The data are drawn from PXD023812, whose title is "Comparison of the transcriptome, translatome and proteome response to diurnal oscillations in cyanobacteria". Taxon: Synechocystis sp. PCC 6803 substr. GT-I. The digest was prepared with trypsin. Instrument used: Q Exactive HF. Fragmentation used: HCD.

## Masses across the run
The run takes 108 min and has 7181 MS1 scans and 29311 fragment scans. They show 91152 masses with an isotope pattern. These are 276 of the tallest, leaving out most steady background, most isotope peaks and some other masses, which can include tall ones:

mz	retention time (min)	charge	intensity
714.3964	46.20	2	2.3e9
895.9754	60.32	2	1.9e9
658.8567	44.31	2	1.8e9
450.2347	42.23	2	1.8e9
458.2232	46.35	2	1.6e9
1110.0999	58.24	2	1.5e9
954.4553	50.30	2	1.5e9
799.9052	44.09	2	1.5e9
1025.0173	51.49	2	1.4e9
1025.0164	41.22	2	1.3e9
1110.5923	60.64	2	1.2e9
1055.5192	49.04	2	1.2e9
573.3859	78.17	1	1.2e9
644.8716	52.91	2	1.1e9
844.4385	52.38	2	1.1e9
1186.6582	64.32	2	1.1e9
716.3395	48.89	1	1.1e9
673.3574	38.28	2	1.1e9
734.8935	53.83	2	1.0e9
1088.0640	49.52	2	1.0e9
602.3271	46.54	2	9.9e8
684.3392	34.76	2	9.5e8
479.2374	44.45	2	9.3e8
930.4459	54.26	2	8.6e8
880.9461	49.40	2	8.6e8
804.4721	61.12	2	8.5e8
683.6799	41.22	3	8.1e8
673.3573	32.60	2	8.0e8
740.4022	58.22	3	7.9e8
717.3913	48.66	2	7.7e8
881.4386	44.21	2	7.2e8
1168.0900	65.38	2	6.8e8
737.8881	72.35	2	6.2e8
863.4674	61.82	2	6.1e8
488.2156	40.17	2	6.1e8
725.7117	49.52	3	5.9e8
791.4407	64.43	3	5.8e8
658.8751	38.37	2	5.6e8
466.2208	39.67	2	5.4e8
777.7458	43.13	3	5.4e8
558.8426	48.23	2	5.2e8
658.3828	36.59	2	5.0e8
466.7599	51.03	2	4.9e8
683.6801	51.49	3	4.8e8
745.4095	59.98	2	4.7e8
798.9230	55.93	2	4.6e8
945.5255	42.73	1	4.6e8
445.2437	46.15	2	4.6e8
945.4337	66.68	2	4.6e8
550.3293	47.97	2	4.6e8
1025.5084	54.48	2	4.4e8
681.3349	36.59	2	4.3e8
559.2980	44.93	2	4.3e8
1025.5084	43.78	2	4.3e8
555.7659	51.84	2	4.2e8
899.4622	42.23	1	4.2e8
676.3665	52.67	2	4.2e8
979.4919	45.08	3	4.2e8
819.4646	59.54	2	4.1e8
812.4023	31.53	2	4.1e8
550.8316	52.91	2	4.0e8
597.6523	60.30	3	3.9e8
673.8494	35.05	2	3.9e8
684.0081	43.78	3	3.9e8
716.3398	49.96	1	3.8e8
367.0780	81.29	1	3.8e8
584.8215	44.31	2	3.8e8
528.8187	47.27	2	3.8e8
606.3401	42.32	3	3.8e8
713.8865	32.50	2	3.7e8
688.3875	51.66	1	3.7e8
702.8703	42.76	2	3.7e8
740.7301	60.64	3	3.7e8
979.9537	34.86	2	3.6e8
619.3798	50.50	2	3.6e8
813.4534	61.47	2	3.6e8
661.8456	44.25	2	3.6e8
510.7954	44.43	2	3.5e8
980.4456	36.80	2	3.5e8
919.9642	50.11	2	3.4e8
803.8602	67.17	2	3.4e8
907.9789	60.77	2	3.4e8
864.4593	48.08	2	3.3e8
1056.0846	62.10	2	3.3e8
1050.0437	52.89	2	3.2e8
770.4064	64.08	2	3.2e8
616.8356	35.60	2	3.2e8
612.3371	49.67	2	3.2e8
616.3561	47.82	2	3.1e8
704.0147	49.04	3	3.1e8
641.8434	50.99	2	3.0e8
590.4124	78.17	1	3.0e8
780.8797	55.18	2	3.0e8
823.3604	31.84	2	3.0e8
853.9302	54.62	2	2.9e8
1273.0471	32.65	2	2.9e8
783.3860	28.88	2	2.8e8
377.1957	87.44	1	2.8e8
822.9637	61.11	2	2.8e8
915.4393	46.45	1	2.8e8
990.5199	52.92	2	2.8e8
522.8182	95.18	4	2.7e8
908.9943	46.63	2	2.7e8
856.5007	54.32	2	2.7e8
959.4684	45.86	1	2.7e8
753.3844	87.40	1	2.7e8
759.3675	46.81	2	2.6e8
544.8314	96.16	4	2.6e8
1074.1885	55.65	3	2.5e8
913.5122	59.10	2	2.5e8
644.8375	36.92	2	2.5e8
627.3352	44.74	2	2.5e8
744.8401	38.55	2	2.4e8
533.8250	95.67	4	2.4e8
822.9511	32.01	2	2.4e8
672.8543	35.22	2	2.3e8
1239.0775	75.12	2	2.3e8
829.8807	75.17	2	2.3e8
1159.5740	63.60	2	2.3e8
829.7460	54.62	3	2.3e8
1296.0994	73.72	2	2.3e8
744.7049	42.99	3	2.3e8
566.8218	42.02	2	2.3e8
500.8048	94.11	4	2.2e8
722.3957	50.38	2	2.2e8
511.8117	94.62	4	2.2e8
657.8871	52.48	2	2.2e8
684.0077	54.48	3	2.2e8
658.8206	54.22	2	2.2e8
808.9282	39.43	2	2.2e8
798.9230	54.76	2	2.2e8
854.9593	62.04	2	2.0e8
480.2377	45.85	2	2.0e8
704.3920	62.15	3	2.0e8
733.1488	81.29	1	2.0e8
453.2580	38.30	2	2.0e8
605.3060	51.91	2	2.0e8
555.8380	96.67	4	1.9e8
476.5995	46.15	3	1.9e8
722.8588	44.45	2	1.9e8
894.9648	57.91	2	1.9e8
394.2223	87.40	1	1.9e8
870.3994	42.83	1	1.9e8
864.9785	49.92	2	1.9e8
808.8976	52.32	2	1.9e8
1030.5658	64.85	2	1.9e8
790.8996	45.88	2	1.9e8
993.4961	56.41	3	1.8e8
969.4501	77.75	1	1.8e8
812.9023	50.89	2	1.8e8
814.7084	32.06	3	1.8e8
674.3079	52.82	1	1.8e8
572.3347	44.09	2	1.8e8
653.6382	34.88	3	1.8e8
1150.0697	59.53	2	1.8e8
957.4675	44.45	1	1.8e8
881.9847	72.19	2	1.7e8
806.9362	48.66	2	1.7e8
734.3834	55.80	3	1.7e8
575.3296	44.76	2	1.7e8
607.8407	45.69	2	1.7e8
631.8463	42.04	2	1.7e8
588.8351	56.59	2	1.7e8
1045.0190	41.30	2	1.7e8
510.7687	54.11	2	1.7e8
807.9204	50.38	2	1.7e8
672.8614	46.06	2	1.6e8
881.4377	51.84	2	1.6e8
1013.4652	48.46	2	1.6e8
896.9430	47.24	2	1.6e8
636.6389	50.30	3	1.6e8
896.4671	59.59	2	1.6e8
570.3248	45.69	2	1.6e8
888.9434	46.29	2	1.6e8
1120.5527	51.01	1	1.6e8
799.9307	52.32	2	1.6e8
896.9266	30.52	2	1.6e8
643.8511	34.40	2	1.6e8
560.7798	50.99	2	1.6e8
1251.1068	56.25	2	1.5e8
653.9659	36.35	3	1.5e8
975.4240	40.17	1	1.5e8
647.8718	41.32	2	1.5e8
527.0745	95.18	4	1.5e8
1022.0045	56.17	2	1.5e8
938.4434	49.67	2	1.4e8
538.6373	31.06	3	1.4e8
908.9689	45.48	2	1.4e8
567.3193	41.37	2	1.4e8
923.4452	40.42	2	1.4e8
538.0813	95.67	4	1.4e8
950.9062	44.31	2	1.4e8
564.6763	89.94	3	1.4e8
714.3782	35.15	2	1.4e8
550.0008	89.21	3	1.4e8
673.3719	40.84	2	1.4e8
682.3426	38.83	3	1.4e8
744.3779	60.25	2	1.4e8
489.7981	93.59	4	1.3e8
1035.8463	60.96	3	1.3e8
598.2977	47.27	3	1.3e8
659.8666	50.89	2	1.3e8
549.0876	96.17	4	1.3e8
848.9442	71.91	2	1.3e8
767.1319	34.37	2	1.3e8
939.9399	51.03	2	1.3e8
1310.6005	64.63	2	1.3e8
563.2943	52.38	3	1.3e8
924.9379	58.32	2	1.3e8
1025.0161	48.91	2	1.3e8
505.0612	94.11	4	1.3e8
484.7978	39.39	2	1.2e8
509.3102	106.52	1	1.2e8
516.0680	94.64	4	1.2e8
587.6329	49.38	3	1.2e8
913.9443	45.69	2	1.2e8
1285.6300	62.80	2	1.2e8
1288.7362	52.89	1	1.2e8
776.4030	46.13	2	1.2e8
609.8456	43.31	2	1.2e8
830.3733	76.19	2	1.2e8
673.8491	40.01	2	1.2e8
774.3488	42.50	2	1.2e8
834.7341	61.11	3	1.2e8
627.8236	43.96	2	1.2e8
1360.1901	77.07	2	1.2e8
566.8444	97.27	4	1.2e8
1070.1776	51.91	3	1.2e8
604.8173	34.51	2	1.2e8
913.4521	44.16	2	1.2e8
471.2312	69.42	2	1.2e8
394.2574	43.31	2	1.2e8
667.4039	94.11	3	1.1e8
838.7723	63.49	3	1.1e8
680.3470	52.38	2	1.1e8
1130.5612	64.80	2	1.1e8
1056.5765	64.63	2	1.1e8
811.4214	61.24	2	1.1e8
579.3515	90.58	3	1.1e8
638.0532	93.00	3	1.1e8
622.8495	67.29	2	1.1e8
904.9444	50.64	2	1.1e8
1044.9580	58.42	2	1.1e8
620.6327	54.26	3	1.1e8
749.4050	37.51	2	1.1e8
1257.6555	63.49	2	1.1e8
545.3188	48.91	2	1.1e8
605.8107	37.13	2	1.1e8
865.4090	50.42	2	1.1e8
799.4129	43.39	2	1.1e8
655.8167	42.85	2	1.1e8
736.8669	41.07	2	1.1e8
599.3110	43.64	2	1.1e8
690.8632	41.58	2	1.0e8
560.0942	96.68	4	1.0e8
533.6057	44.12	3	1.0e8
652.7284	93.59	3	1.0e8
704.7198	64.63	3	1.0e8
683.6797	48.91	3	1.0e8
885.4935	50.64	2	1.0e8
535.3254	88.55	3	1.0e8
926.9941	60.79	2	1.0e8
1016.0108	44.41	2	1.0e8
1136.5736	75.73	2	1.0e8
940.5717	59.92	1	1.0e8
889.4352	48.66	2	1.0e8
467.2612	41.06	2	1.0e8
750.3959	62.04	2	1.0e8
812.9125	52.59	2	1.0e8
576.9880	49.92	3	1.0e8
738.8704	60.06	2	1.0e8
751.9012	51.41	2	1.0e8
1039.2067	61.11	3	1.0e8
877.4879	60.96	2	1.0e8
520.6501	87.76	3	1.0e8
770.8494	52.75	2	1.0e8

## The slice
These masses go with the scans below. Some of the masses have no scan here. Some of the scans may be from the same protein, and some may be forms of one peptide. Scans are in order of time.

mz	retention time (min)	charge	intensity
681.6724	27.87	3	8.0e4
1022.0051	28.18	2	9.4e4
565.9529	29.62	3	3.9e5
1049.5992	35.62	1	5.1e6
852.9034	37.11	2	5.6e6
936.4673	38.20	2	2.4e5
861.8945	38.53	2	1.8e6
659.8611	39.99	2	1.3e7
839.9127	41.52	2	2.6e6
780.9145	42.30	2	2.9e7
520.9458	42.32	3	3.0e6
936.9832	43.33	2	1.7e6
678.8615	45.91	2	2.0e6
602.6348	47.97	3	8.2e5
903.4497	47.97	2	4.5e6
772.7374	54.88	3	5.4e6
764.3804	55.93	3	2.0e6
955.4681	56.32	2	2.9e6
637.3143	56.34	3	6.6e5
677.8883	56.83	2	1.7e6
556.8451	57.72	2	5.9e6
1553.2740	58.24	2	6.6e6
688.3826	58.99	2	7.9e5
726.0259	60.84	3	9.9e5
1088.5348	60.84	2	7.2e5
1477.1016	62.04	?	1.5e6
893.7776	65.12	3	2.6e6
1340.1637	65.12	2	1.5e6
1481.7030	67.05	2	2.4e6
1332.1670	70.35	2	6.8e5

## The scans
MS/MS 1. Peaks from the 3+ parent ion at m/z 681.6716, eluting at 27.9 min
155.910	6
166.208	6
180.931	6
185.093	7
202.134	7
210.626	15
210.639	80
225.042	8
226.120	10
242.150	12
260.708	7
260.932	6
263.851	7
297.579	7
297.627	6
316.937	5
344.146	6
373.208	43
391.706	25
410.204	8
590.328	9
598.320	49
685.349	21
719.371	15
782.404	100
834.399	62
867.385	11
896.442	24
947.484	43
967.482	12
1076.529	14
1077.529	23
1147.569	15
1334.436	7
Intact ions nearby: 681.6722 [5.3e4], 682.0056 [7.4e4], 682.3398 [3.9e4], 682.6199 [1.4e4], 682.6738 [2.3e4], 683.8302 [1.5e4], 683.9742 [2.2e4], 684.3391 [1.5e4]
Match: KAQYVEDIEANPSPQPEK
Reliability: very strong, 99%
From: Sll1911 protein (sll1911, P73253)
Identified fragments: y7 at 782.404; b7 at 834.399; y5 at 598.320; y3 at 373.208; b8 at 947.484; y7++ at 391.706; y8 at 896.442; y6 at 685.349; b6 at 719.371; b10 at 1147.569; b9 at 1076.529; y9 at 967.482; int(PQ) at 226.120; b5 at 590.328; int(PSPQ) at 410.204; int(PS) at 185.093; int(VED) at 344.146

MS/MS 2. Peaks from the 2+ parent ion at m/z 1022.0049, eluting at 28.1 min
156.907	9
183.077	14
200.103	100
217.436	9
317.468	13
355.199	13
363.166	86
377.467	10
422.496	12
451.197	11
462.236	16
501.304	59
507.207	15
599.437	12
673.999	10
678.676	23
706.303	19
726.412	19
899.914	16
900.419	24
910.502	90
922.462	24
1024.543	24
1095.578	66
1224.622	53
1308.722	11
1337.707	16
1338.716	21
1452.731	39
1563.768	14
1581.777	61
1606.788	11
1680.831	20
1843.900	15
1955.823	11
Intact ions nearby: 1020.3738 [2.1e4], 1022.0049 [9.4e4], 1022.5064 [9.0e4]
Match: AQYVEDIEANPSPQPEKK
Reliability: very strong, 99%
From: Sll1911 protein (sll1911, P73253)
Identified fragments: b2 at 200.103; y8 at 910.502; b3 at 363.166; y10 at 1095.578; y14 at 1581.777; y4 at 501.304; y11 at 1224.622; y13 at 1452.731; y9 at 1024.543; y16++ at 922.462; y12 13C at 1338.716; y15 at 1680.831; y6 at 726.412; b6 at 706.303; y12 at 1337.707; b4 at 462.236; y16 at 1843.900; int(YVED) at 507.207; b2-NH3 at 183.077; y14-H2O at 1563.768; int(PEK) at 355.199

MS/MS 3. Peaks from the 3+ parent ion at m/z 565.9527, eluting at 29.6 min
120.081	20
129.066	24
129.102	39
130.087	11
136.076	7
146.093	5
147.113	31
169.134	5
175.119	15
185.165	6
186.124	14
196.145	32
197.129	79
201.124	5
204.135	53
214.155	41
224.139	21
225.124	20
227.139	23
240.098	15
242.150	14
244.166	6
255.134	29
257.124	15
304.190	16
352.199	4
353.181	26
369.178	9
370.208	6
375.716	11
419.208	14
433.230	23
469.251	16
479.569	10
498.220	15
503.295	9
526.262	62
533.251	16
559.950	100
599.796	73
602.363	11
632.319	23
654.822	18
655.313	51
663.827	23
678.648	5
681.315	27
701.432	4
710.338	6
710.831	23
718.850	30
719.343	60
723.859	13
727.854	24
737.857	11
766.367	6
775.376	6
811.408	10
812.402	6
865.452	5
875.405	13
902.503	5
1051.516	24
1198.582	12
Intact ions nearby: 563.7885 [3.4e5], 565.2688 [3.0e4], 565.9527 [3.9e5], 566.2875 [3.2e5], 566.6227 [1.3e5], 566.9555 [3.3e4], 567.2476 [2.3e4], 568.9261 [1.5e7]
Match: QIQQFGEDRYGGIGK
Reliability: very strong, 99%
From: ATP-dependent 6-phosphofructokinase 1 (pfkA1, P72830)
Identified fragments: precursor-H2O+++ at 559.950; y11++ at 599.796; y10++ at 526.262; y13-NH3++ at 719.343; y2 at 204.135; y12-NH3++ at 655.313; a2 at 214.155; y1-H2O at 129.102; y1 at 147.113; y13-H2O++ at 718.850; b12-H2O++ at 681.315; b3-NH3 at 353.181; y13++ at 727.854; y10 at 1051.516; y8++ at 433.230; y12++ at 663.827; b2-H2O at 224.139; b2-NH3 at 225.124; imm(F) at 120.081; y12-H2O++ at 654.822; int(QQ) at 257.124; y2-H2O at 186.124; b2 at 242.150; y11 at 1198.582; b13-H2O++ at 737.857; y1-NH3 at 130.087; y7++ at 375.716; imm(Y) at 136.076; b14-H2O++ at 766.367; b14++ at 775.376; b3 at 370.208; y8 at 865.452; b3-H2O at 352.199
Likely interfering peptide: LDNSVVTQVR, 2+, precursor 565.81. Ions: y1 at 175.119; y4 at 503.295; y5 at 602.363; y6 at 701.432; y8 at 902.503

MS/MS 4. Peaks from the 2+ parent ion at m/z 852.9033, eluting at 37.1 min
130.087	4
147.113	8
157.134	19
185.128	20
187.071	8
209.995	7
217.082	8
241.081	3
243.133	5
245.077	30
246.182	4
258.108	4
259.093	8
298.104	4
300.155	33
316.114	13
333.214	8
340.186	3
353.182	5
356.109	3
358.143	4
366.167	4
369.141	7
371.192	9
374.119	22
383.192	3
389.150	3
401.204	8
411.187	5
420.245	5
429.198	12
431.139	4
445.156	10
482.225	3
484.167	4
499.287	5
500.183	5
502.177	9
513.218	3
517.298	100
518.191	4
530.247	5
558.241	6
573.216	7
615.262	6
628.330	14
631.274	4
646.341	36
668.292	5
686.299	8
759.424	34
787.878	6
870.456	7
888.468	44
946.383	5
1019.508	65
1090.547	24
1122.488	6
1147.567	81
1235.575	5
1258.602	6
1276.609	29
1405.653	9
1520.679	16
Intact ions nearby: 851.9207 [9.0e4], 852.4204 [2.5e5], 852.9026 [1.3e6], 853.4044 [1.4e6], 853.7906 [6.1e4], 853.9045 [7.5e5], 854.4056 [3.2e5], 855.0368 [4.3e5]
Match: LADEEGAMEIEPSSVK
Reliability: very strong, 99%
From: Photosystem II reaction center Psb28 protein (slr1739, P73731)
Identified fragments: y5 at 517.298; y11 at 1147.567; y9 at 1019.508; y8 at 888.468; y6 at 646.341; y7 at 759.424; b3 at 300.155; int(DE) at 245.077; y12 at 1276.609; y10 at 1090.547; int(DEE) at 374.119; b2 at 185.128; a2 at 157.134; y14 at 1520.679; y6-H2O at 628.330; int(ADE) at 316.114; b4 at 429.198; int(ADEE) at 445.156; int(PSSV) at 371.192; y13 at 1405.653; int(DE-CO) at 217.082; a4 at 401.204; y3 at 333.214; y1 at 147.113; int(AD) at 187.071; int(EE) at 259.093; b7 at 686.299; y8-H2O at 870.456; b5 at 558.241; y12-H2O at 1258.602; b6 at 615.262; y5-H2O at 499.287; b9 at 946.383; a5 at 530.247; b7-H2O at 668.292; y4 at 420.245; int(EI) at 243.133; b4-H2O at 411.187; y2 at 246.182; int(ADE-H2O) at 298.104; y1-NH3 at 130.087; int(EGA) at 258.108; int(DEEG) at 431.139; int(EGAM) at 389.150; int(DEE-H2O) at 356.109; int(EE-H2O) at 241.081; int(IEP) at 340.186

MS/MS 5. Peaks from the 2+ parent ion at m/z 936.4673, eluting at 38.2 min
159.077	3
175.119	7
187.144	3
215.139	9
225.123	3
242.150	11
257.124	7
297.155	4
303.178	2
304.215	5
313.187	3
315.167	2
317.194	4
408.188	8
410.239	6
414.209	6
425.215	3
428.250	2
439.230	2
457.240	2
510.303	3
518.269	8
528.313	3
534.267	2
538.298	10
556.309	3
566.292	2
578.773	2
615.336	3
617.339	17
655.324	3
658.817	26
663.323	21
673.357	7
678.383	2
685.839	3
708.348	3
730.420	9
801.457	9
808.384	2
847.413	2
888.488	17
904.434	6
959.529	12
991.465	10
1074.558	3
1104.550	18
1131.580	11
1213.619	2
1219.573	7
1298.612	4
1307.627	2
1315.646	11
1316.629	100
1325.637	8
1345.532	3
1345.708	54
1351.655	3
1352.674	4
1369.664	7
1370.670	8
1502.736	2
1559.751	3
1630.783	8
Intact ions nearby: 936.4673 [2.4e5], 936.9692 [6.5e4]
Match: LQAGSVPN[Deamidated]LSGPTGTNMAR
Reliability: very strong, 99%
From: Slr1908 protein (slr1908, P73103)
Identified fragments: y13 at 1316.629; y13++ at 658.817; y11 at 1104.550; b2 at 242.150; y10 at 991.465; b6-H2O at 538.298; y17 at 1630.783; y1 at 175.119; y12 at 1219.573; int(QAG) at 257.124; y9 at 904.434; y13-H2O at 1298.612; b2-NH3 at 225.123; a6 at 528.313; y16 at 1559.751; int(TG) at 159.077; b6 at 556.309; y14++ at 708.348; b3 at 313.187; b5 at 457.240; y15 at 1502.736; int(AGSV) at 315.167; b5-H2O at 439.230; y8 at 847.413

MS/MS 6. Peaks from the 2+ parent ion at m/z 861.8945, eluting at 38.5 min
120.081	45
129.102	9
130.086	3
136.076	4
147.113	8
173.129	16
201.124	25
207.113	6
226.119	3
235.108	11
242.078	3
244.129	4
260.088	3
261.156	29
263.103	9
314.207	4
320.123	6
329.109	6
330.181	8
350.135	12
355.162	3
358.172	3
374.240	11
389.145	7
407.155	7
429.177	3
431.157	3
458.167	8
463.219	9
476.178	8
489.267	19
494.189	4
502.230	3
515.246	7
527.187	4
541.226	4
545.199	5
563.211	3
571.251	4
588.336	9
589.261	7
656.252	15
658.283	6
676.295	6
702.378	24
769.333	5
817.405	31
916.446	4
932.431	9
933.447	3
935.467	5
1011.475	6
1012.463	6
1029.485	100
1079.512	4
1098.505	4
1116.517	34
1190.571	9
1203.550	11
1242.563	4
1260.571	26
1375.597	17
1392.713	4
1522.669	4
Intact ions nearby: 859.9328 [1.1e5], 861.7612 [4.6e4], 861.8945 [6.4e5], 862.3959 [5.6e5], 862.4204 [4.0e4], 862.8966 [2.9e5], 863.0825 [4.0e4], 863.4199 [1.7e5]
Match: LSFDGSSPDN[Deamidated]NVDINK
Reliability: strong, 95%
From: Slr1908 protein (slr1908, P73103)
Identified fragments: y9 at 1029.485; imm(F) at 120.081; y10 at 1116.517; y7 at 817.405; y2 at 261.156; y12 at 1260.571; b2 at 201.124; y6 at 702.378; y4 at 489.267; y13 at 1375.597; a2 at 173.129; int(PDN[Deamidated]NVD) at 656.252; int(SFD) at 350.135; y11 at 1203.550; int(SF) at 235.108; y3 at 374.240; y1-H2O at 129.102; int(FD) at 263.103; y5 at 588.336; y8 at 932.431; b4 at 463.219; b3-H2O at 330.181; y1 at 147.113; y9++ at 515.246; int(SFDG) at 407.155; b6-H2O at 589.261; y9-H2O at 1011.475; int(SF-CO) at 207.113; b7-H2O at 676.295; y9-NH3 at 1012.463; int(FDG) at 320.123; int(PDN[Deamidated]NV) at 541.226; y10-H2O at 1098.505; y14 at 1522.669; y2-NH3 at 244.129; y12-H2O at 1242.563; y1-NH3 at 130.086; int(DGS) at 260.088; b5-H2O at 502.230; int(DGS-H2O) at 242.078

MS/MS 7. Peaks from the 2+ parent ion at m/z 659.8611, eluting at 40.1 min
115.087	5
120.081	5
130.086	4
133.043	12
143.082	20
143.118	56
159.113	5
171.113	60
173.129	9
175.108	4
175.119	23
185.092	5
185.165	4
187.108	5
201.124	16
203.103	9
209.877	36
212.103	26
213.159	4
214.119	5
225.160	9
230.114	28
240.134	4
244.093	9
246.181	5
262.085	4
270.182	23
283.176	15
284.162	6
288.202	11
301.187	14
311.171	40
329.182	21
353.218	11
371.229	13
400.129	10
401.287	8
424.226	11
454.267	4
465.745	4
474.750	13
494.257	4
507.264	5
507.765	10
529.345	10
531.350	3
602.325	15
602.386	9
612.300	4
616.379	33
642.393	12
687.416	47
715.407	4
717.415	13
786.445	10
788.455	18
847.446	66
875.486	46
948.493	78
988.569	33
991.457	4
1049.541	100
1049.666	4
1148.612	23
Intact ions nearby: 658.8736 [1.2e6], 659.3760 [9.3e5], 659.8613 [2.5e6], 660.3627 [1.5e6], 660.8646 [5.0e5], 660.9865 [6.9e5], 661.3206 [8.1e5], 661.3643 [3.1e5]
Match: GIVTTC[Carbamidomethyl]ASQILR
Reliability: very strong, 99%
From: Glutamyl-tRNA(Gln) amidotransferase subunit A (gatA, P73558)
Identified fragments: y9 at 1049.541; y8 at 948.493; y7 at 847.446; b2 at 171.113; a2 at 143.118; y6 at 687.416; int(SQI-H2O) at 311.171; y5 at 616.379; b3 at 270.182; y10 at 1148.612; y1 at 175.119; int(SQI) at 329.182; int(VT) at 201.124; y8++ at 474.750; b4 at 371.229; imm(C(cam)) at 133.043; y2 at 288.202; b4-H2O at 353.218; y7++ at 424.226; y4 at 529.345; int(TT) at 203.103; int(VT-CO) at 173.129; y3 at 401.287; int(TT-H2O) at 185.092; int(TT-CO) at 175.108; int(IV) at 213.159; b5-H2O at 454.267; int(TC[Carbamidomethyl]) at 262.085; y8-H2O++ at 465.745; int(IV-CO) at 185.165

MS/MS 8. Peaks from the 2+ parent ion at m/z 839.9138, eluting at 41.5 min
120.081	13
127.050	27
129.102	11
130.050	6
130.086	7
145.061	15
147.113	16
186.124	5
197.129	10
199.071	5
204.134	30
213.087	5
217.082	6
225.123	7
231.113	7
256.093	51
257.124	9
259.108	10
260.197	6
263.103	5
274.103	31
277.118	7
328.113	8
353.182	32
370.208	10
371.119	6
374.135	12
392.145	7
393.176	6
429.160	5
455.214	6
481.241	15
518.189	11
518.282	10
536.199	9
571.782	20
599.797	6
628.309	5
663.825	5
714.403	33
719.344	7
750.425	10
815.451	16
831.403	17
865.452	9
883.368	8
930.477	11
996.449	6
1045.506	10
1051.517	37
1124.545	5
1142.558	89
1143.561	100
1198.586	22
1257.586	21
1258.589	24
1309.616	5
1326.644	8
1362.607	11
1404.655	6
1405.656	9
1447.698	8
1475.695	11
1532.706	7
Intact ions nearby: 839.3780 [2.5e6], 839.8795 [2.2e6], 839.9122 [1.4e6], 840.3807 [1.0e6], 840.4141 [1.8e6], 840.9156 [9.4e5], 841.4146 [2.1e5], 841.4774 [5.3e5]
Compared with scan 3, this peptide measures about 17.02 Da lighter. Shared peaks include that scan's y1, y2, y8, y10, y11, y11++ and y12++. Moved by the same mass: scan 3's b2 to 225.123, b3 to 353.182.
Match: [Gln->pyro-Glu]-QIQQFGEDRYGGIGK
Reliability: very strong, 99%
From: ATP-dependent 6-phosphofructokinase 1 (pfkA1, P72830)
Identified fragments: y10 at 1051.517; b3 at 353.182; y2 at 204.134; y11 at 1198.586; precursor-NH3++ at 831.403; y1 at 147.113; b4 at 481.241; imm(F) at 120.081; y1-H2O at 129.102; b13 at 1475.695; b12 at 1362.607; int(IQQ) at 370.208; a2 at 197.129; y7 at 750.425; y8 at 865.452; a13 at 1447.698; y12 at 1326.644; y13-NH3++ at 719.344; b2 at 225.123; y1-NH3 at 130.086; b14 at 1532.706; y11++ at 599.797; y2-H2O at 186.124; b5 at 628.309; y12++ at 663.825; y12-NH3 at 1309.616
Likely interfering peptide: GSEFDPDDTPVEEIK, 2+, precursor 839.38. Ions: b2 at 145.061; y2 at 260.197; b3 at 274.103; y4 at 518.282; b5 at 536.199; y6 at 714.403; y7 at 815.451; y8 at 930.477; y9 at 1045.506; y10 at 1142.558; y11 at 1257.586; y12 at 1404.655

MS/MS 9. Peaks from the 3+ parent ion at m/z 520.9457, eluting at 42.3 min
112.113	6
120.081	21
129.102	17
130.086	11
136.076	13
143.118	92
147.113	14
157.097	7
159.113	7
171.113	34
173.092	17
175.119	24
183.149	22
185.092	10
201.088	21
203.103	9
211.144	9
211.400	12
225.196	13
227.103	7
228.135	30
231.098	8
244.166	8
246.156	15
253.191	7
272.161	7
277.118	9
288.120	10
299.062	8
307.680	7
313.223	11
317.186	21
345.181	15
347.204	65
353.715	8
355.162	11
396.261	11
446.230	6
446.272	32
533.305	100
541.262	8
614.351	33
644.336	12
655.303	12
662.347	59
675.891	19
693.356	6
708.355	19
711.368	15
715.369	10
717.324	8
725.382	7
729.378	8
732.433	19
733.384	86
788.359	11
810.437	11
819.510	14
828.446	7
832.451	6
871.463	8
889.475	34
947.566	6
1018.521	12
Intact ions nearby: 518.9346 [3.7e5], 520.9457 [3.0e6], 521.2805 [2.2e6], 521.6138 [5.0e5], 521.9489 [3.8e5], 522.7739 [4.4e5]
Match: GLGLTTEGVAESVTAR
Reliability: very strong, 99%
From: Universal stress protein Sll1654 (sll1654, P72817)
Identified fragments: y5 at 533.305; a2 at 143.118; y7 at 733.384; y3 at 347.204; y6 at 662.347; b2 at 171.113; y9 at 889.475; y4 at 446.272; b3 at 228.135; y1 at 175.119; int(AE) at 201.088; int(TA) at 173.092; int(GV-CO) at 129.102; b8-H2O at 711.368; y2 at 246.156; y10 at 1018.521; y6-H2O at 644.336; b9-H2O at 810.437; int(TEG) at 288.120; int(TT-H2O) at 185.092; y7-H2O at 715.369; int(TT) at 203.103; b8 at 729.378; int(TE) at 231.098; y9-H2O at 871.463; int(GV) at 157.097; int(GLT) at 272.161; b9 at 828.446; y8 at 832.451

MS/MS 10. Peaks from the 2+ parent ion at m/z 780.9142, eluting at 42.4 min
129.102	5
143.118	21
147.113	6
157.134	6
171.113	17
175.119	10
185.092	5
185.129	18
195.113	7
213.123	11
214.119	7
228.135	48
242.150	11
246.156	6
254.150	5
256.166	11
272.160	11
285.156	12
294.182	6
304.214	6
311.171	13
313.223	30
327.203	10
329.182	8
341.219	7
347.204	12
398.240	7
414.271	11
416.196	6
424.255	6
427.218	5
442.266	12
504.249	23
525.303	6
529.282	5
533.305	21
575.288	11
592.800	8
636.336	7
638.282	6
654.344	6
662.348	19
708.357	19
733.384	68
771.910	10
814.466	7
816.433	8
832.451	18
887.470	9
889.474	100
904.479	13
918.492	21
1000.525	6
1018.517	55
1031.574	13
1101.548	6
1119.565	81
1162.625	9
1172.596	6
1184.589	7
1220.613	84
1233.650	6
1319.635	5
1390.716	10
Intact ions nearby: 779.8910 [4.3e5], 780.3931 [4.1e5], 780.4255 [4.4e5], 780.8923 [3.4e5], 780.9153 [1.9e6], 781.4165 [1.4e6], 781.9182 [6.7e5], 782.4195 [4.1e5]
Same neutral mass as scan 9, at another charge and at about the same time. Shared peaks include that scan's y2, y3, y5, y6, y7, y8, y9 and y10.
Match: GLGLTTEGVAESVTAR
Reliability: very strong, 99%
From: Universal stress protein Sll1654 (sll1654, P72817)
Identified fragments: y9 at 889.474; y12 at 1220.613; y11 at 1119.565; y7 at 733.384; y10 at 1018.517; b3 at 228.135; a4 at 313.223; a2 at 143.118; y5 at 533.305; y6 at 662.348; y8 at 832.451; b2 at 171.113; b5 at 442.266; y3 at 347.204; a5 at 414.271; int(GLT) at 272.160; precursor-H2O++ at 771.910; y1 at 175.119; y14 at 1390.716; b4 at 341.219; b7-H2O at 654.344; b6-H2O at 525.303; y11-H2O at 1101.548; y2 at 246.156; b5-H2O at 424.255; int(GLT-H2O) at 254.150

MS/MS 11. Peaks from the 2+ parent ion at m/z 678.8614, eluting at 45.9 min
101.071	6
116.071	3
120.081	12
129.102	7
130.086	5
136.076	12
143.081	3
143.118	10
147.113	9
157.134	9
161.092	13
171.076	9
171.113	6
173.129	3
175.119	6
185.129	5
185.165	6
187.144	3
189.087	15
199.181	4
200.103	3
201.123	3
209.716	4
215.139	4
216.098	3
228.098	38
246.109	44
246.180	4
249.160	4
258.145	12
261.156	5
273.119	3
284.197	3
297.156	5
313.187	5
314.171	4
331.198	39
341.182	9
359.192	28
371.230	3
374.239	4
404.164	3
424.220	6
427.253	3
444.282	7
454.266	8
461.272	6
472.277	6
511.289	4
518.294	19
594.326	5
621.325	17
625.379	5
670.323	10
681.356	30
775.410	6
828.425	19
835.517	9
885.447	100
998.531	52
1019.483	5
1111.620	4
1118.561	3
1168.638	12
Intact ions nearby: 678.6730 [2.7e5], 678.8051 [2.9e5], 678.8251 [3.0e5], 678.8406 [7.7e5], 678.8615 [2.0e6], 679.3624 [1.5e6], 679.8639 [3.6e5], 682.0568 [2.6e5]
Match: TSGLLGFYGSQVK
Reliability: very strong, 99%
From: Slr0869 protein (slr0869, P73765)
Identified fragments: y8 at 885.447; y9 at 998.531; b3 at 246.109; a4 at 331.198; b3-H2O at 228.098; y6 at 681.356; b4 at 359.192; y5 at 518.294; y7 at 828.425; b2 at 189.087; a2 at 161.092; y11 at 1168.638; imm(Y) at 136.076; imm(F) at 120.081; int(SGL) at 258.145; int(GL-CO) at 143.118; y1 at 147.113; y6++ at 341.182; b2-H2O at 171.076; b5-H2O at 454.266; a5 at 444.282; y1-H2O at 129.102; b5 at 472.277; y4 at 461.272; int(GL) at 171.113; imm(Q) at 101.071; y1-NH3 at 130.086; b6-H2O at 511.289; y2 at 246.180; y3 at 374.239; y10 at 1111.620; int(SQ) at 216.098; int(SGLL) at 371.230; int(GLL) at 284.197; int(GSQ) at 273.119

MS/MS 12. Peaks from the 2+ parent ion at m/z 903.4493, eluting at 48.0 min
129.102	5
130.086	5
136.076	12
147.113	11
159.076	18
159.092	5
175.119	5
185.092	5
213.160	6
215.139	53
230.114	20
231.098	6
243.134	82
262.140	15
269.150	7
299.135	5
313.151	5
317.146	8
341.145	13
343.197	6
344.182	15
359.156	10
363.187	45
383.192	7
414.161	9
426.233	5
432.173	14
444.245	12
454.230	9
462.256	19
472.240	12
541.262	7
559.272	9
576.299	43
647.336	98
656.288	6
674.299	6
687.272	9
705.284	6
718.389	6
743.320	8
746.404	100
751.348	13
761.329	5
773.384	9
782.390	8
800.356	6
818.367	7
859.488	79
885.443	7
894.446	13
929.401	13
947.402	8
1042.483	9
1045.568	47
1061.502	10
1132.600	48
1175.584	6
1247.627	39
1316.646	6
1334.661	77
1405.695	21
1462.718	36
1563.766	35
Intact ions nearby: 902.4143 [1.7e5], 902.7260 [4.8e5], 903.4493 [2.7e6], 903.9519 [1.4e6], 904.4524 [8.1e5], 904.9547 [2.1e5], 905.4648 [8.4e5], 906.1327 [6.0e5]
Match: LETGASDSWIVANVTDK
Reliability: very strong, 99%
From: Sll2002 protein (sll2002, P73680)
Identified fragments: y7 at 746.404; y6 at 647.336; b2 at 243.134; y8 at 859.488; y12 at 1334.661; a2 at 215.139; y10 at 1132.600; y9 at 1045.568; y3 at 363.187; y5 at 576.299; y11 at 1247.627; y14 at 1462.718; y15 at 1563.766; y13 at 1405.695; int(TGA) at 230.114; y4 at 462.256; int(TG) at 159.076; b3 at 344.182; y2 at 262.140; b9-H2O at 929.401; precursor-H2O++ at 894.446; b5 at 472.240; y4-H2O at 444.245; y1 at 147.113; int(ETGA) at 359.156; b5-H2O at 454.230; y15-H2O++ at 773.384; b10-H2O at 1042.483; b6 at 559.272; b9 at 947.402; b8-H2O at 743.320; y15++ at 782.390; int(TGAS) at 317.146; b6-H2O at 541.262; b4-H2O at 383.192; b7-H2O at 656.288; int(ET) at 231.098; b7 at 674.299; int(IV) at 213.160; y12-H2O at 1316.646; y1-H2O at 129.102; b8 at 761.329; imm(W) at 159.092; y1-NH3 at 130.086

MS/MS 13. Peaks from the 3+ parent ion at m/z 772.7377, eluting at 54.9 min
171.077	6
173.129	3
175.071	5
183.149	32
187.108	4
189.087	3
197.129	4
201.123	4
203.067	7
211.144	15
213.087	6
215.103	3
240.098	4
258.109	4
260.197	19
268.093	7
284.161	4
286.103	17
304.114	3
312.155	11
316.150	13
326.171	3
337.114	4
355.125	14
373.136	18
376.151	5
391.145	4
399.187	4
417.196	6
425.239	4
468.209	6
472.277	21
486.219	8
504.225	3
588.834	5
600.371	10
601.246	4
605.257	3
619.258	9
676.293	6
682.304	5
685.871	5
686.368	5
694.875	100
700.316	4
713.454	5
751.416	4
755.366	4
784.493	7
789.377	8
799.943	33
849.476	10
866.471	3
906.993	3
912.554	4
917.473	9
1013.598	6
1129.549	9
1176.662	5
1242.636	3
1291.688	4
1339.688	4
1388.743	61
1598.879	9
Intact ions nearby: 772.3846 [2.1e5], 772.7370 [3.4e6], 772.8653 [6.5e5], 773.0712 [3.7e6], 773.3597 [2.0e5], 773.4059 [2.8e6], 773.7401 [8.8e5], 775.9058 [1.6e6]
Match: DSTSLDVPIPDYTQALKPDLK
Reliability: very strong, 99%
From: Glutamyl-tRNA(Gln) amidotransferase subunit A (gatA, P73558)
Identified fragments: y12++ at 694.875; y12 at 1388.743; y14++ at 799.943; int(PI-CO) at 183.149; y4 at 472.277; y2 at 260.197; b4-H2O at 373.136; b3-H2O at 286.103; int(PI) at 211.144; int(SLD) at 316.150; int(DVP) at 312.155; y5 at 600.371; y15++ at 849.476; b6 at 619.258; y14 at 1598.879; b5-H2O at 486.219; b2 at 203.067; y7 at 784.493; int(PD) at 213.087; y9 at 1013.598; int(ST-H2O) at 171.077; int(TSLD) at 417.196; int(PDYTQA) at 676.293; y10 at 1176.662; a2 at 175.071; y6 at 713.454; y12-NH3++ at 686.368; y12-H2O++ at 685.871; int(PDY) at 376.151; y10++ at 588.834; int(SL) at 201.123; y11 at 1291.688; b4 at 391.145; b6-H2O at 601.246; y13++ at 751.416; b7-H2O at 700.316; y8 at 912.554; int(LDVP) at 425.239; int(DV-CO) at 187.108; int(VP) at 197.129; b3 at 304.114; y16++ at 906.993; int(DV) at 215.103; int(ST) at 189.087; b5 at 504.225; int(IPD) at 326.171; int(PDYTQ) at 605.257; int(SL-CO) at 173.129

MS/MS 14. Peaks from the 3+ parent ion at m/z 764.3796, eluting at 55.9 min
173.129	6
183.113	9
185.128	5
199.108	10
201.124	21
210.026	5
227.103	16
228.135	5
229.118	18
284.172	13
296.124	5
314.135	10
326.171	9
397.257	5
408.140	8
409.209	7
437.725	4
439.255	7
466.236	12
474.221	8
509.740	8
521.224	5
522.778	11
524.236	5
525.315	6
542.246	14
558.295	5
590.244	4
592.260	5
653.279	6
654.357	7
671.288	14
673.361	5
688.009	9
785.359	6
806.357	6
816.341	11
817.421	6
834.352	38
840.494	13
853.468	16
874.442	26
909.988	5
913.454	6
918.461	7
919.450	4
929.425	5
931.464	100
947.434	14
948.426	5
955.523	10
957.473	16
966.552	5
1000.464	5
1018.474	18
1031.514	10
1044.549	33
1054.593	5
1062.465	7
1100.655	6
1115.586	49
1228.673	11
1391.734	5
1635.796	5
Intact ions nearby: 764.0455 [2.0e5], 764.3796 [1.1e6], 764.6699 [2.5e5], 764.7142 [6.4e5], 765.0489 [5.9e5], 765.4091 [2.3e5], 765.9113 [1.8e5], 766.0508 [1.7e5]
Match: IDPESIDEYIALGGYEQLHK via the M+1 peak
Reliability: very strong, 99%
From: Hydrogenase subunit (hoxF, P74024)
Identified fragments: y8 at 931.464; y10 at 1115.586; y9 at 1044.549; y7 at 874.442; a2 at 201.124; b2 at 229.118; int(PE) at 227.103; int(PESIDE) at 671.288; b5 at 542.246; y2 at 284.172; y8++ at 466.236; y9++ at 522.778; y11 at 1228.673; int(PE-CO) at 199.108; int(PES) at 314.135; y18++ at 1031.514; b3 at 326.171; y18+++ at 688.009; int(DEY) at 408.140; y16++ at 918.461; y5 at 654.357; b9 at 1062.465; y6 at 817.421; y4 at 525.315; y8-H2O at 913.454; b5-H2O at 524.236; y12 at 1391.734; y3 at 397.257; y10++ at 558.295; y14 at 1635.796; int(PES-H2O) at 296.124; int(LGG) at 228.135; int(IA) at 185.128; int(IDEY) at 521.224; y7++ at 437.725

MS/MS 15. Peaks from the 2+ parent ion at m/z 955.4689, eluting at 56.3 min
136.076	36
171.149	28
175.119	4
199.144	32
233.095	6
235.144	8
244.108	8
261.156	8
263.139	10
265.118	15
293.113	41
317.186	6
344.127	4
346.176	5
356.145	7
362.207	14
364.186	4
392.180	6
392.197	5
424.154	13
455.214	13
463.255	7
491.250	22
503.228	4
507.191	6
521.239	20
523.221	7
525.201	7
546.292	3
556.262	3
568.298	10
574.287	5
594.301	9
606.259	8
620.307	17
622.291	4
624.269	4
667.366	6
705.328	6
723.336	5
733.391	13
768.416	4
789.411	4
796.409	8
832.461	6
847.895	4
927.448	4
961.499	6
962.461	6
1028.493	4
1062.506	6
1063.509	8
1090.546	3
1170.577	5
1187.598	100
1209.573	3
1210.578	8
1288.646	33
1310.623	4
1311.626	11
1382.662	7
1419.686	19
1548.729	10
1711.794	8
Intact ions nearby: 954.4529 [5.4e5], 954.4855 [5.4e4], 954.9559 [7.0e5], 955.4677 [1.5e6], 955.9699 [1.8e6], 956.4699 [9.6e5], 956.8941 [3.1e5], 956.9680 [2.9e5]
Match: VVYEMTPEEVIVEMNK
Reliability: very strong, 99%
From: Hydrogenase subunit (hoxF, P74024)
Identified fragments: y10 at 1187.598; int(YE) at 293.113; imm(Y) at 136.076; y11 at 1288.646; b2 at 199.144; a2 at 171.149; b4 at 491.250; y4 at 521.239; y12 at 1419.686; y5 at 620.307; int(YE-CO) at 265.118; b3 at 362.207; int(YEM) at 424.154; int(PEEV) at 455.214; y6 at 733.391; y13 at 1548.729; int(PEEVI) at 568.298; y10++ at 594.301; y14 at 1711.794; y2 at 261.156; int(PEE) at 356.145; int(VYEM) at 523.221; a4 at 463.255; int(YEMT) at 525.201; y7 at 832.461; int(PEEVIV) at 667.366; int(MT) at 233.095; int(VYE) at 392.180; y8 at 961.499; b6-H2O at 705.328; y3 at 392.197; y10-NH3 at 1170.577; b6 at 723.336; b5 at 622.291; y4-H2O at 503.228; y9 at 1090.546
Likely interfering peptide: YVTYATFTGDASVLEDR, 2+, precursor 954.45. Ions: y1 at 175.119; b2 at 263.139; b3 at 364.186; y7 at 789.411; y10 at 1062.506; y11 at 1209.573; y12 at 1310.623

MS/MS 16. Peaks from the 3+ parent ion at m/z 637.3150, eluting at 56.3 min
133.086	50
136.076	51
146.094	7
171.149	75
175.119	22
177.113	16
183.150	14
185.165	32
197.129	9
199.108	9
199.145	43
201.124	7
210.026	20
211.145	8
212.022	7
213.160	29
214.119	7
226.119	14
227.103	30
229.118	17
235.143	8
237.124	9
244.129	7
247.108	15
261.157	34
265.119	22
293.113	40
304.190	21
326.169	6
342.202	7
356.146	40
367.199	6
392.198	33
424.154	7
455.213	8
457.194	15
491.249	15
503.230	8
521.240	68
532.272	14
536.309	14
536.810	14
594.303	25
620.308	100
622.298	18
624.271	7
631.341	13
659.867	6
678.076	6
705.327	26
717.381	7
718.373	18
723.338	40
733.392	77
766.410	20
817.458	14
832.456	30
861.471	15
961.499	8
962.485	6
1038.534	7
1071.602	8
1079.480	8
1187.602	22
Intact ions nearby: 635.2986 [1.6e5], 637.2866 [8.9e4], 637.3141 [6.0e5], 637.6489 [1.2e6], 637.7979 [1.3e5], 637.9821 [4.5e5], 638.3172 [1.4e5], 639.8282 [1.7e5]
Same neutral mass as scan 15, in a different charge state and at about the same time. The peaks in common include scan 15's y3, y4, y5, y6, y7, y8, y10 and y10++.
Match: VVYEMTPEEVIVEMNK
Reliability: very strong, 99%
From: Hydrogenase subunit (hoxF, P74024)
Identified fragments: y5 at 620.308; y6 at 733.392; a2 at 171.149; y4 at 521.240; imm(Y) at 136.076; b2 at 199.145; int(PEE) at 356.146; b6 at 723.338; int(YE) at 293.113; y2 at 261.157; y3 at 392.198; int(VI-CO) at 185.165; int(PE) at 227.103; y7 at 832.456; int(VI) at 213.160; b6-H2O at 705.327; y10++ at 594.303; y10 at 1187.602; int(YE-CO) at 265.119; b5 at 622.298; int(EV) at 229.118; int(TPEE) at 457.194; b4 at 491.249; int(TP) at 199.108; y8 at 961.499; int(PEEV) at 455.213; y4-H2O at 503.230; int(EV-CO) at 201.124; int(YEM) at 424.154; int(EVI) at 342.202; y2-NH3 at 244.129; y6++ at 367.199

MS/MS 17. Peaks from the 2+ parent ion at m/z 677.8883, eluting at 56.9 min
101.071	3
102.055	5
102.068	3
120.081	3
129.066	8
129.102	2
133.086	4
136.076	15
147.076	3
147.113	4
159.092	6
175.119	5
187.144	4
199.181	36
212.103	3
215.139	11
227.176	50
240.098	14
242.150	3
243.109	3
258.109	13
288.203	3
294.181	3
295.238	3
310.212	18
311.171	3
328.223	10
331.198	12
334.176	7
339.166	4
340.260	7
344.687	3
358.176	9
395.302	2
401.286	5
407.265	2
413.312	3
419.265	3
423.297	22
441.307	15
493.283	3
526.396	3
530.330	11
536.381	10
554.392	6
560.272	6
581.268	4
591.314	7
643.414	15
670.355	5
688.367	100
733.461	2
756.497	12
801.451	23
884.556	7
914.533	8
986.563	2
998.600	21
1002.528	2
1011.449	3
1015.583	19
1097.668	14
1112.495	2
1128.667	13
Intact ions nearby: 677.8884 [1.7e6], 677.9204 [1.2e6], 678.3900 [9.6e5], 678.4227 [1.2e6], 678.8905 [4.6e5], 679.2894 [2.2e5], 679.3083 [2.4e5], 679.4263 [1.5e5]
Match: EQVNQLIELLR
Reliability: very strong, 99%
From: Slr0869 protein (slr0869, P73765)
Identified fragments: y8 at 998.600; y5 at 643.414; y9 at 1097.668; b2-H2O at 240.098; b2 at 258.109; y6 at 756.497; y4 at 530.330; y7 at 884.556; y1 at 175.119; a1 at 102.055; y3 at 401.286; b5-H2O at 581.268; b3-H2O at 339.166; imm(Q) at 101.071; y2 at 288.203
Likely interfering peptide: ILLTIIPPYPSK, 2+, precursor 677.92. Ions: y1 at 147.113; b2 at 227.176; y3 at 331.198; b3 at 340.260; b4 at 441.307; b5 at 554.392; y5 at 591.314; y6 at 688.367; y7 at 801.451; y8 at 914.533; y9 at 1015.583; y10 at 1128.667

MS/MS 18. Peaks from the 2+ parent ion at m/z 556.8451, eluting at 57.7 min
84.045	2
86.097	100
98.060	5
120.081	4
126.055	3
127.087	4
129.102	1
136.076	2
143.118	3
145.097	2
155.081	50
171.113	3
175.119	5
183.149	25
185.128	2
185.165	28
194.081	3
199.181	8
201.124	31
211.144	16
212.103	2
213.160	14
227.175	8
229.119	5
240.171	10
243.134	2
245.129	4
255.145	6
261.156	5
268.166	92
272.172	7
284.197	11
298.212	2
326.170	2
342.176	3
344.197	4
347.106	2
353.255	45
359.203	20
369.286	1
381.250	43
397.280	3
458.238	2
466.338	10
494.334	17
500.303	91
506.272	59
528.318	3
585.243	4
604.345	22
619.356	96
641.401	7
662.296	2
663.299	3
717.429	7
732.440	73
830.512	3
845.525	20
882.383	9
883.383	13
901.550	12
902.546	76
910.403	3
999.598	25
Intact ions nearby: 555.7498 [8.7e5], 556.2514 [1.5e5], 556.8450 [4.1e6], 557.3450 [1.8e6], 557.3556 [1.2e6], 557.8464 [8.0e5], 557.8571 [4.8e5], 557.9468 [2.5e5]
Match: IPGLILFSPR
Reliability: very strong, 99%
From: Sll2002 protein (sll2002, P73680)
Identified fragments: imm(L/I) at 86.097; y5 at 619.356; b3 at 268.166; y9++ at 500.303; y8 at 902.546; y6 at 732.440; y4 at 506.272; int(PG) at 155.081; a4 at 353.255; b4 at 381.250; y9 at 999.598; a2 at 183.149; y7 at 845.525; y3 at 359.203; b5 at 494.334; b2 at 211.144; a5 at 466.338; a3 at 240.171; int(LI-CO) at 199.181; int(LI) at 227.175; y2 at 272.172; int(PGLILF) at 641.401; y2-NH3 at 255.145; y1 at 175.119; int(PG-CO) at 127.087; imm(F) at 120.081; y3-NH3 at 342.176; int(GL-CO) at 143.118; int(GL) at 171.113
Likely interfering peptide: LVALLPFVNK, 2+, precursor 557.35. Ions: b2 at 213.160; y2 at 261.156; b3 at 284.197; b4 at 397.280; y5 at 604.345; y6 at 717.429; y7 at 830.512; y8 at 901.550

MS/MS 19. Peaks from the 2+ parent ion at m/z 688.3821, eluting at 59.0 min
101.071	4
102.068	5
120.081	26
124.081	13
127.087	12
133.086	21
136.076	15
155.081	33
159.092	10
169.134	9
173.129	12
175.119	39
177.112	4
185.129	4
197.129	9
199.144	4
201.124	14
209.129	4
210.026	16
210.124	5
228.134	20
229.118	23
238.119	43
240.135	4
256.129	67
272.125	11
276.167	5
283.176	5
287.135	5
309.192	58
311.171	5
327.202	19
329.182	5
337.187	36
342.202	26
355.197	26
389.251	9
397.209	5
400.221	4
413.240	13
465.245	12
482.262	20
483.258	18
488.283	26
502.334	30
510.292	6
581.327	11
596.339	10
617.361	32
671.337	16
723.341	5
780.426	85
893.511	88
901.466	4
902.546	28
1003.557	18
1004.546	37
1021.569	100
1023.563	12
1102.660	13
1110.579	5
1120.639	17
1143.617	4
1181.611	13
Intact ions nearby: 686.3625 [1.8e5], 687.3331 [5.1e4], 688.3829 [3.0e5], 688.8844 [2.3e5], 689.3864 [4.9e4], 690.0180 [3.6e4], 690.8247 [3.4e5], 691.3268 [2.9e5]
Match: [Delta:H(2)C(2)]-AGTVQLYDLLTR
Reliability: strong, 90%
From: Hydrogenase subunit (hoxF, P74024)
Identified fragments: y8 at 1021.569; y7 at 893.511; y6 at 780.426; b3 at 256.129; b3-H2O at 238.119; y1 at 175.119; y8-NH3 at 1004.546; b4-H2O at 337.187; b2 at 155.081; y5 at 617.361; y4 at 502.334; int(DLL) at 342.202; b4 at 355.197; int(DL) at 229.118; a3 at 228.134; a4 at 327.202; y8-H2O at 1003.557; b5 at 483.258; y9 at 1120.639; imm(Y) at 136.076; int(TV) at 201.124; b5-H2O at 465.245; a2 at 127.087; int(TV-CO) at 173.129; b6 at 596.339; y3 at 389.251; int(TVQ) at 329.182; int(TVQ-H2O) at 311.171; y2 at 276.167; imm(Q) at 101.071

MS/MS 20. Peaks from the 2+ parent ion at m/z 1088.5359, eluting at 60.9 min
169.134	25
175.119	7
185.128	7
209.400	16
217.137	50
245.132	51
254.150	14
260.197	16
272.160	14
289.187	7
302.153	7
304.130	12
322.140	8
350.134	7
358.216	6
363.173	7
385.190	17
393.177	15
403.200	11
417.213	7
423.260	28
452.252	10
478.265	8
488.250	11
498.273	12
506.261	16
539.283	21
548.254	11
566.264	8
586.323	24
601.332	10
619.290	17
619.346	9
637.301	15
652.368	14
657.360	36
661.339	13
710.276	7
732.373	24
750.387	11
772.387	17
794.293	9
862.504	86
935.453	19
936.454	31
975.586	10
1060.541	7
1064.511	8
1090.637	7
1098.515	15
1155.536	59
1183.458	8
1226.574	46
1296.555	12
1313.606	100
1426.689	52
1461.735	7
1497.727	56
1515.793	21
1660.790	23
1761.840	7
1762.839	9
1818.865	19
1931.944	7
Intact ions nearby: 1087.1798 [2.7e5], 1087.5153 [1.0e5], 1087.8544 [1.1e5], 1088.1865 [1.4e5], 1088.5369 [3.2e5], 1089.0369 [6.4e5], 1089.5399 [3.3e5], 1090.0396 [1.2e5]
Match: IMLGTYALSAGYYDAYYLK
Reliability: very strong, 99%
From: Glutamyl-tRNA(Gln) amidotransferase subunit A (gatA, P73558)
Identified fragments: y11 at 1313.606; y9 at 1155.536; y13 at 1497.727; y12 at 1426.689; b2 at 245.132; a2 at 217.137; y10 at 1226.574; y5 at 657.360; y3 at 423.260; y4 at 586.323; b7-H2O at 732.373; y14 at 1660.790; y7 at 935.453; y16 at 1818.865; y6 at 772.387; y2 at 260.197; y8 at 1098.515; int(GTYA) at 393.177; int(LGT) at 272.160; int(LGT-H2O) at 254.150; b6-H2O at 661.339; b5-H2O at 498.273; int(GTY-H2O) at 304.130; b7 at 750.387; int(MLGT) at 403.200; y15 13C at 1762.839; int(GTY) at 322.140; y15 at 1761.840; int(AL) at 185.128; int(MLG) at 302.153; int(YDA) at 350.134; y17 at 1931.944; b11-H2O at 1060.541; b3 at 358.216

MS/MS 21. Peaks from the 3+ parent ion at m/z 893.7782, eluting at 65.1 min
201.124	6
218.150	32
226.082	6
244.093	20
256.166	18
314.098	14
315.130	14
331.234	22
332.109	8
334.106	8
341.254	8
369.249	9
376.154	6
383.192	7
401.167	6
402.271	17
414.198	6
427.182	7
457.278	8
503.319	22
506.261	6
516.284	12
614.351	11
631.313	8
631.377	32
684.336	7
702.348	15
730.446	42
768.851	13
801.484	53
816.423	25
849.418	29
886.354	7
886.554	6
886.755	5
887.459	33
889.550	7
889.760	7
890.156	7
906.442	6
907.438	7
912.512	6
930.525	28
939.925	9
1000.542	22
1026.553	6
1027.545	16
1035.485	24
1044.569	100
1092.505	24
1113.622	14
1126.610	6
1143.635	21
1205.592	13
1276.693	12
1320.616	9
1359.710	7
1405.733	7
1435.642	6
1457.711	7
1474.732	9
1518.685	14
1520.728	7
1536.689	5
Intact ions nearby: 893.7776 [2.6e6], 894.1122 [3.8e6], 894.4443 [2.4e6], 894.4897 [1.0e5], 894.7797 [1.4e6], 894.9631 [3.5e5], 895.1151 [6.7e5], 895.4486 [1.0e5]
Match: VGVIM[Oxidation]DAFGEGLDDTVNEAVQTAIAK
Reliability: very strong, 99%
From: Glutamyl-tRNA(Gln) amidotransferase subunit A (gatA, P73558)
Identified fragments: y10 at 1044.569; y8 at 801.484; y7 at 730.446; y6 at 631.377; y2 at 218.150; b8 at 849.418; y9 at 930.525; b11 at 1092.505; b10 at 1035.485; y5 at 503.319; y3 at 331.234; y11 at 1143.635; int(NE) at 244.093; b3 at 256.166; y4 at 402.271; y10-NH3 at 1027.545; b7 at 702.348; int(DDT-H2O) at 314.098; int(NEA) at 315.130; b15-H2O at 1518.685; b12 at 1205.592; b5 at 516.284; y6-NH3 at 614.351; y14 at 1474.732; b13 at 1320.616; b4 at 369.249; b6 at 631.313; int(DDT) at 332.109; a4 at 341.254; int(M[Oxidation]DA) at 334.106; y13 at 1359.710; b7-H2O at 684.336; y14-NH3 at 1457.711; y18-NH3++ at 907.438; int(VNEA) at 414.198; b14 at 1435.642; int(NE-H2O) at 226.082; b9 at 906.442; y9-H2O at 912.512; y10-H2O at 1026.553; y2-NH3 at 201.124; int(GLDD) at 401.167; y11-NH3 at 1126.610; int(IM[Oxidation]D) at 376.154; b15 at 1536.689

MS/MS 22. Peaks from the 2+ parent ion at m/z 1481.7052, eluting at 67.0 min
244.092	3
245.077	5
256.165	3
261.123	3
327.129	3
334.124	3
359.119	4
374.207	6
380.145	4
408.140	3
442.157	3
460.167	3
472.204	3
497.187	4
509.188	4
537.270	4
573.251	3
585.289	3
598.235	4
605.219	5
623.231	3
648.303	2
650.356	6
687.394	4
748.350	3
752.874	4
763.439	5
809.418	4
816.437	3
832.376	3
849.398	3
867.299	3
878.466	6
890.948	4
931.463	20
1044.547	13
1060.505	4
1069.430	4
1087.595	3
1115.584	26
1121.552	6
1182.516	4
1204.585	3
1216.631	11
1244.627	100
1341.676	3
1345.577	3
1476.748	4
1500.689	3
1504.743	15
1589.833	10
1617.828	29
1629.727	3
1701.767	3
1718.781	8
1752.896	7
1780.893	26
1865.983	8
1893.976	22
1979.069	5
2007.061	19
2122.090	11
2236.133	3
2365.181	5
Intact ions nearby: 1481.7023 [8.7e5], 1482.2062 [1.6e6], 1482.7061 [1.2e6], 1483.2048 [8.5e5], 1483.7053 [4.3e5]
Match: AIAFQREDLAEPYLYLLDNETYDEA
Reliability: very strong, 99%
From: Uncharacterized protein ssl0461 (ssl0461, P73882)
Identified fragments: b11 at 1244.627; b14 at 1617.828; b10 at 1115.584; b15 at 1780.893; b16 at 1893.976; b8 at 931.463; b17 at 2007.061; b13 at 1504.743; b9 at 1044.547; b18 at 2122.090; a11 at 1216.631; a14 at 1589.833; a16 at 1865.983; y14 at 1718.781; a15 at 1752.896; int(PYLYL) at 650.356; int(PYL) at 374.207; b20 at 2365.181; a17 at 1979.069; int(PYLYLL) at 763.439; int(ED) at 245.077; y5 at 598.235; a13 at 1476.748; int(PYLY) at 537.270; int(ETYD) at 509.188; y10 at 1182.516; y9 at 1069.430; b15++ at 890.948; int(TYD) at 380.145; int(DNE) at 359.119; b6 at 687.394; b13++ at 752.874; b14++ at 809.418; y4 at 497.187; int(DNET) at 460.167; int(PY) at 261.123; int(NE) at 244.092; a10 at 1087.595; y11 at 1345.577; b7 at 816.437; b19 at 2236.133; int(LDNE) at 472.204; int(YDE) at 408.140; y3 at 334.124; b12 at 1341.676; b3 at 256.165; y14-NH3 at 1701.767

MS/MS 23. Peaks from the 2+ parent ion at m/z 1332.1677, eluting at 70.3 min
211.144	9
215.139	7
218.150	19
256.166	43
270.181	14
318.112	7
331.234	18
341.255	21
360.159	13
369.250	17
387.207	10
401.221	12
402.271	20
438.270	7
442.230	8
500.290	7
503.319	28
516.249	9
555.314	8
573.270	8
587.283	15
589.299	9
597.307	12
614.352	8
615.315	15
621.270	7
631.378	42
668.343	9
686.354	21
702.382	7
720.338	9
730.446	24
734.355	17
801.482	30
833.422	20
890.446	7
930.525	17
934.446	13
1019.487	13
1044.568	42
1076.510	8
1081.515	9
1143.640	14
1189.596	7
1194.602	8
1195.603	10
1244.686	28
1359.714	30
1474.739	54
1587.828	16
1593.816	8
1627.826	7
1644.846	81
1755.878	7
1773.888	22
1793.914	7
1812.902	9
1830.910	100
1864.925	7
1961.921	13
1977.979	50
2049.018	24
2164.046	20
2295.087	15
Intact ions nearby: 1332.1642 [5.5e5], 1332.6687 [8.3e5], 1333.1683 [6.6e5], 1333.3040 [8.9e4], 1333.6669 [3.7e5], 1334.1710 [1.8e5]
Against scan 21, the neutral mass is about 15.99 Da lighter. Shared peaks include scan 21's y6, y7, y8, y9, y10, y11, y13 and y14. Shifted by that mass: that scan's b5 to 500.290, b6 to 615.315, b7 to 686.354, b8 to 833.422, b9 to 890.446.
Match: VGVIMDAFGEGLDDTVNEAVQTAIAK
Reliability: very strong, 99%
From: Glutamyl-tRNA(Gln) amidotransferase subunit A (gatA, P73558)
Identified fragments: y18 at 1830.910; y16 at 1644.846; y14 at 1474.739; y19 at 1977.979; b3 at 256.166; y10 at 1044.568; y6 at 631.378; y13 at 1359.714; y8 at 801.482; y12 at 1244.686; y5 at 503.319; y7 at 730.446; y20 at 2049.018; y17 at 1773.888; a4 at 341.255; b7 at 686.354; y21 at 2164.046; b8 at 833.422; y4 at 402.271; y2 at 218.150; y3 at 331.234; y9 at 930.525; b4 at 369.250; y15 at 1587.828; b6 at 615.315; y22 at 2295.087; int(GVI) at 270.181; y11 at 1143.640; b10 at 1019.487; int(IMD) at 360.159; b6-H2O at 597.307; int(GVIM) at 401.221; b7-H2O at 668.343; y18-H2O at 1812.902; b11 at 1076.510; y6-NH3 at 614.352; b5 at 500.290; y17-H2O at 1755.878; y16-NH3 at 1627.826; b9 at 890.446; int(MDA) at 318.112; b12 at 1189.596

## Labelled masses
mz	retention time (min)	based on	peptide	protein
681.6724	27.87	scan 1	KAQYVEDIEANPSPQPEK	Sll1911 protein (P73253)
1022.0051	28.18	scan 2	AQYVEDIEANPSPQPEKK	Sll1911 protein (P73253)
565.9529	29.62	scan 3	QIQQFGEDRYGGIGK	pfkA1
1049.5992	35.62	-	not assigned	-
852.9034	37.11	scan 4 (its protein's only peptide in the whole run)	LADEEGAMEIEPSSVK	Photosystem II reaction center Psb28 protein (P73731) (rests on one peptide)
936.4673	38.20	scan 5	LQAGSVPN[Deamidated]LSGPTGTNMAR	Slr1908 protein (P73103)
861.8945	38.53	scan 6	LSFDGSSPDN[Deamidated]NVDINK	Slr1908 protein (P73103)
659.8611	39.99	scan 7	GIVTTC[Carbamidomethyl]ASQILR	gatA
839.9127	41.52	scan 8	[Gln->pyro-Glu]-QIQQFGEDRYGGIGK	pfkA1
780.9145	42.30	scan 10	GLGLTTEGVAESVTAR	sll1654
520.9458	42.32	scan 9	GLGLTTEGVAESVTAR	sll1654
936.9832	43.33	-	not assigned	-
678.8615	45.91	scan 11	TSGLLGFYGSQVK	Slr0869 protein (P73765)
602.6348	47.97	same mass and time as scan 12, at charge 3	LETGASDSWIVANVTDK	Sll2002 protein (P73680)
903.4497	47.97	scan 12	LETGASDSWIVANVTDK	Sll2002 protein (P73680)
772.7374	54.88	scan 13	DSTSLDVPIPDYTQALKPDLK	gatA
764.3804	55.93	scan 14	IDPESIDEYIALGGYEQLHK via the M+1 peak	hoxF
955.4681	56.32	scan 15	VVYEMTPEEVIVEMNK	hoxF
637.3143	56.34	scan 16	VVYEMTPEEVIVEMNK	hoxF
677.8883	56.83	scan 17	EQVNQLIELLR	Slr0869 protein (P73765)
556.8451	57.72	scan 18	IPGLILFSPR	Sll2002 protein (P73680)
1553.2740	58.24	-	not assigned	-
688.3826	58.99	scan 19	[Delta:H(2)C(2)]-AGTVQLYDLLTR	hoxF
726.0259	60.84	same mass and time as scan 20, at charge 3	IMLGTYALSAGYYDAYYLK	gatA
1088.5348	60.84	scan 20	IMLGTYALSAGYYDAYYLK	gatA
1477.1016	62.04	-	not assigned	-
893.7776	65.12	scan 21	VGVIM[Oxidation]DAFGEGLDDTVNEAVQTAIAK	gatA
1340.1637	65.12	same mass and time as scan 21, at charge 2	VGVIM[Oxidation]DAFGEGLDDTVNEAVQTAIAK	gatA
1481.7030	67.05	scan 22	AIAFQREDLAEPYLYLLDNETYDEA	ssl0461
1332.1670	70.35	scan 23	VGVIMDAFGEGLDDTVNEAVQTAIAK	gatA

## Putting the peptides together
- Scans 1 and 2: 2 peptides of Sll1911 protein (sll1911, P73253). These scans cover residues 11-29 of its 128 residues.
- Scans 5 and 6: 2 peptides of Slr1908 protein (slr1908, P73103). These scans cover residues 256-290 of its 591 residues.
- Scans 7, 13, 20, 21 and 23: 4 peptides of Glutamyl-tRNA(Gln) amidotransferase subunit A (gatA, P73558). These scans cover residues 82-93, 233-253, 257-282 and 354-372 of its 483 residues.
- Scans 11 and 17: 2 peptides of Slr0869 protein (slr0869, P73765). These scans cover residues 13-23 and 328-340 of its 812 residues.
- Scans 12 and 18: 2 peptides of Sll2002 protein (sll2002, P73680). These scans cover residues 194-203 and 231-247 of its 292 residues.
- Scans 14, 15, 16 and 19: 3 peptides of Hydrogenase subunit (hoxF, P74024). These scans cover residues 131-166 and 468-479 of its 533 residues.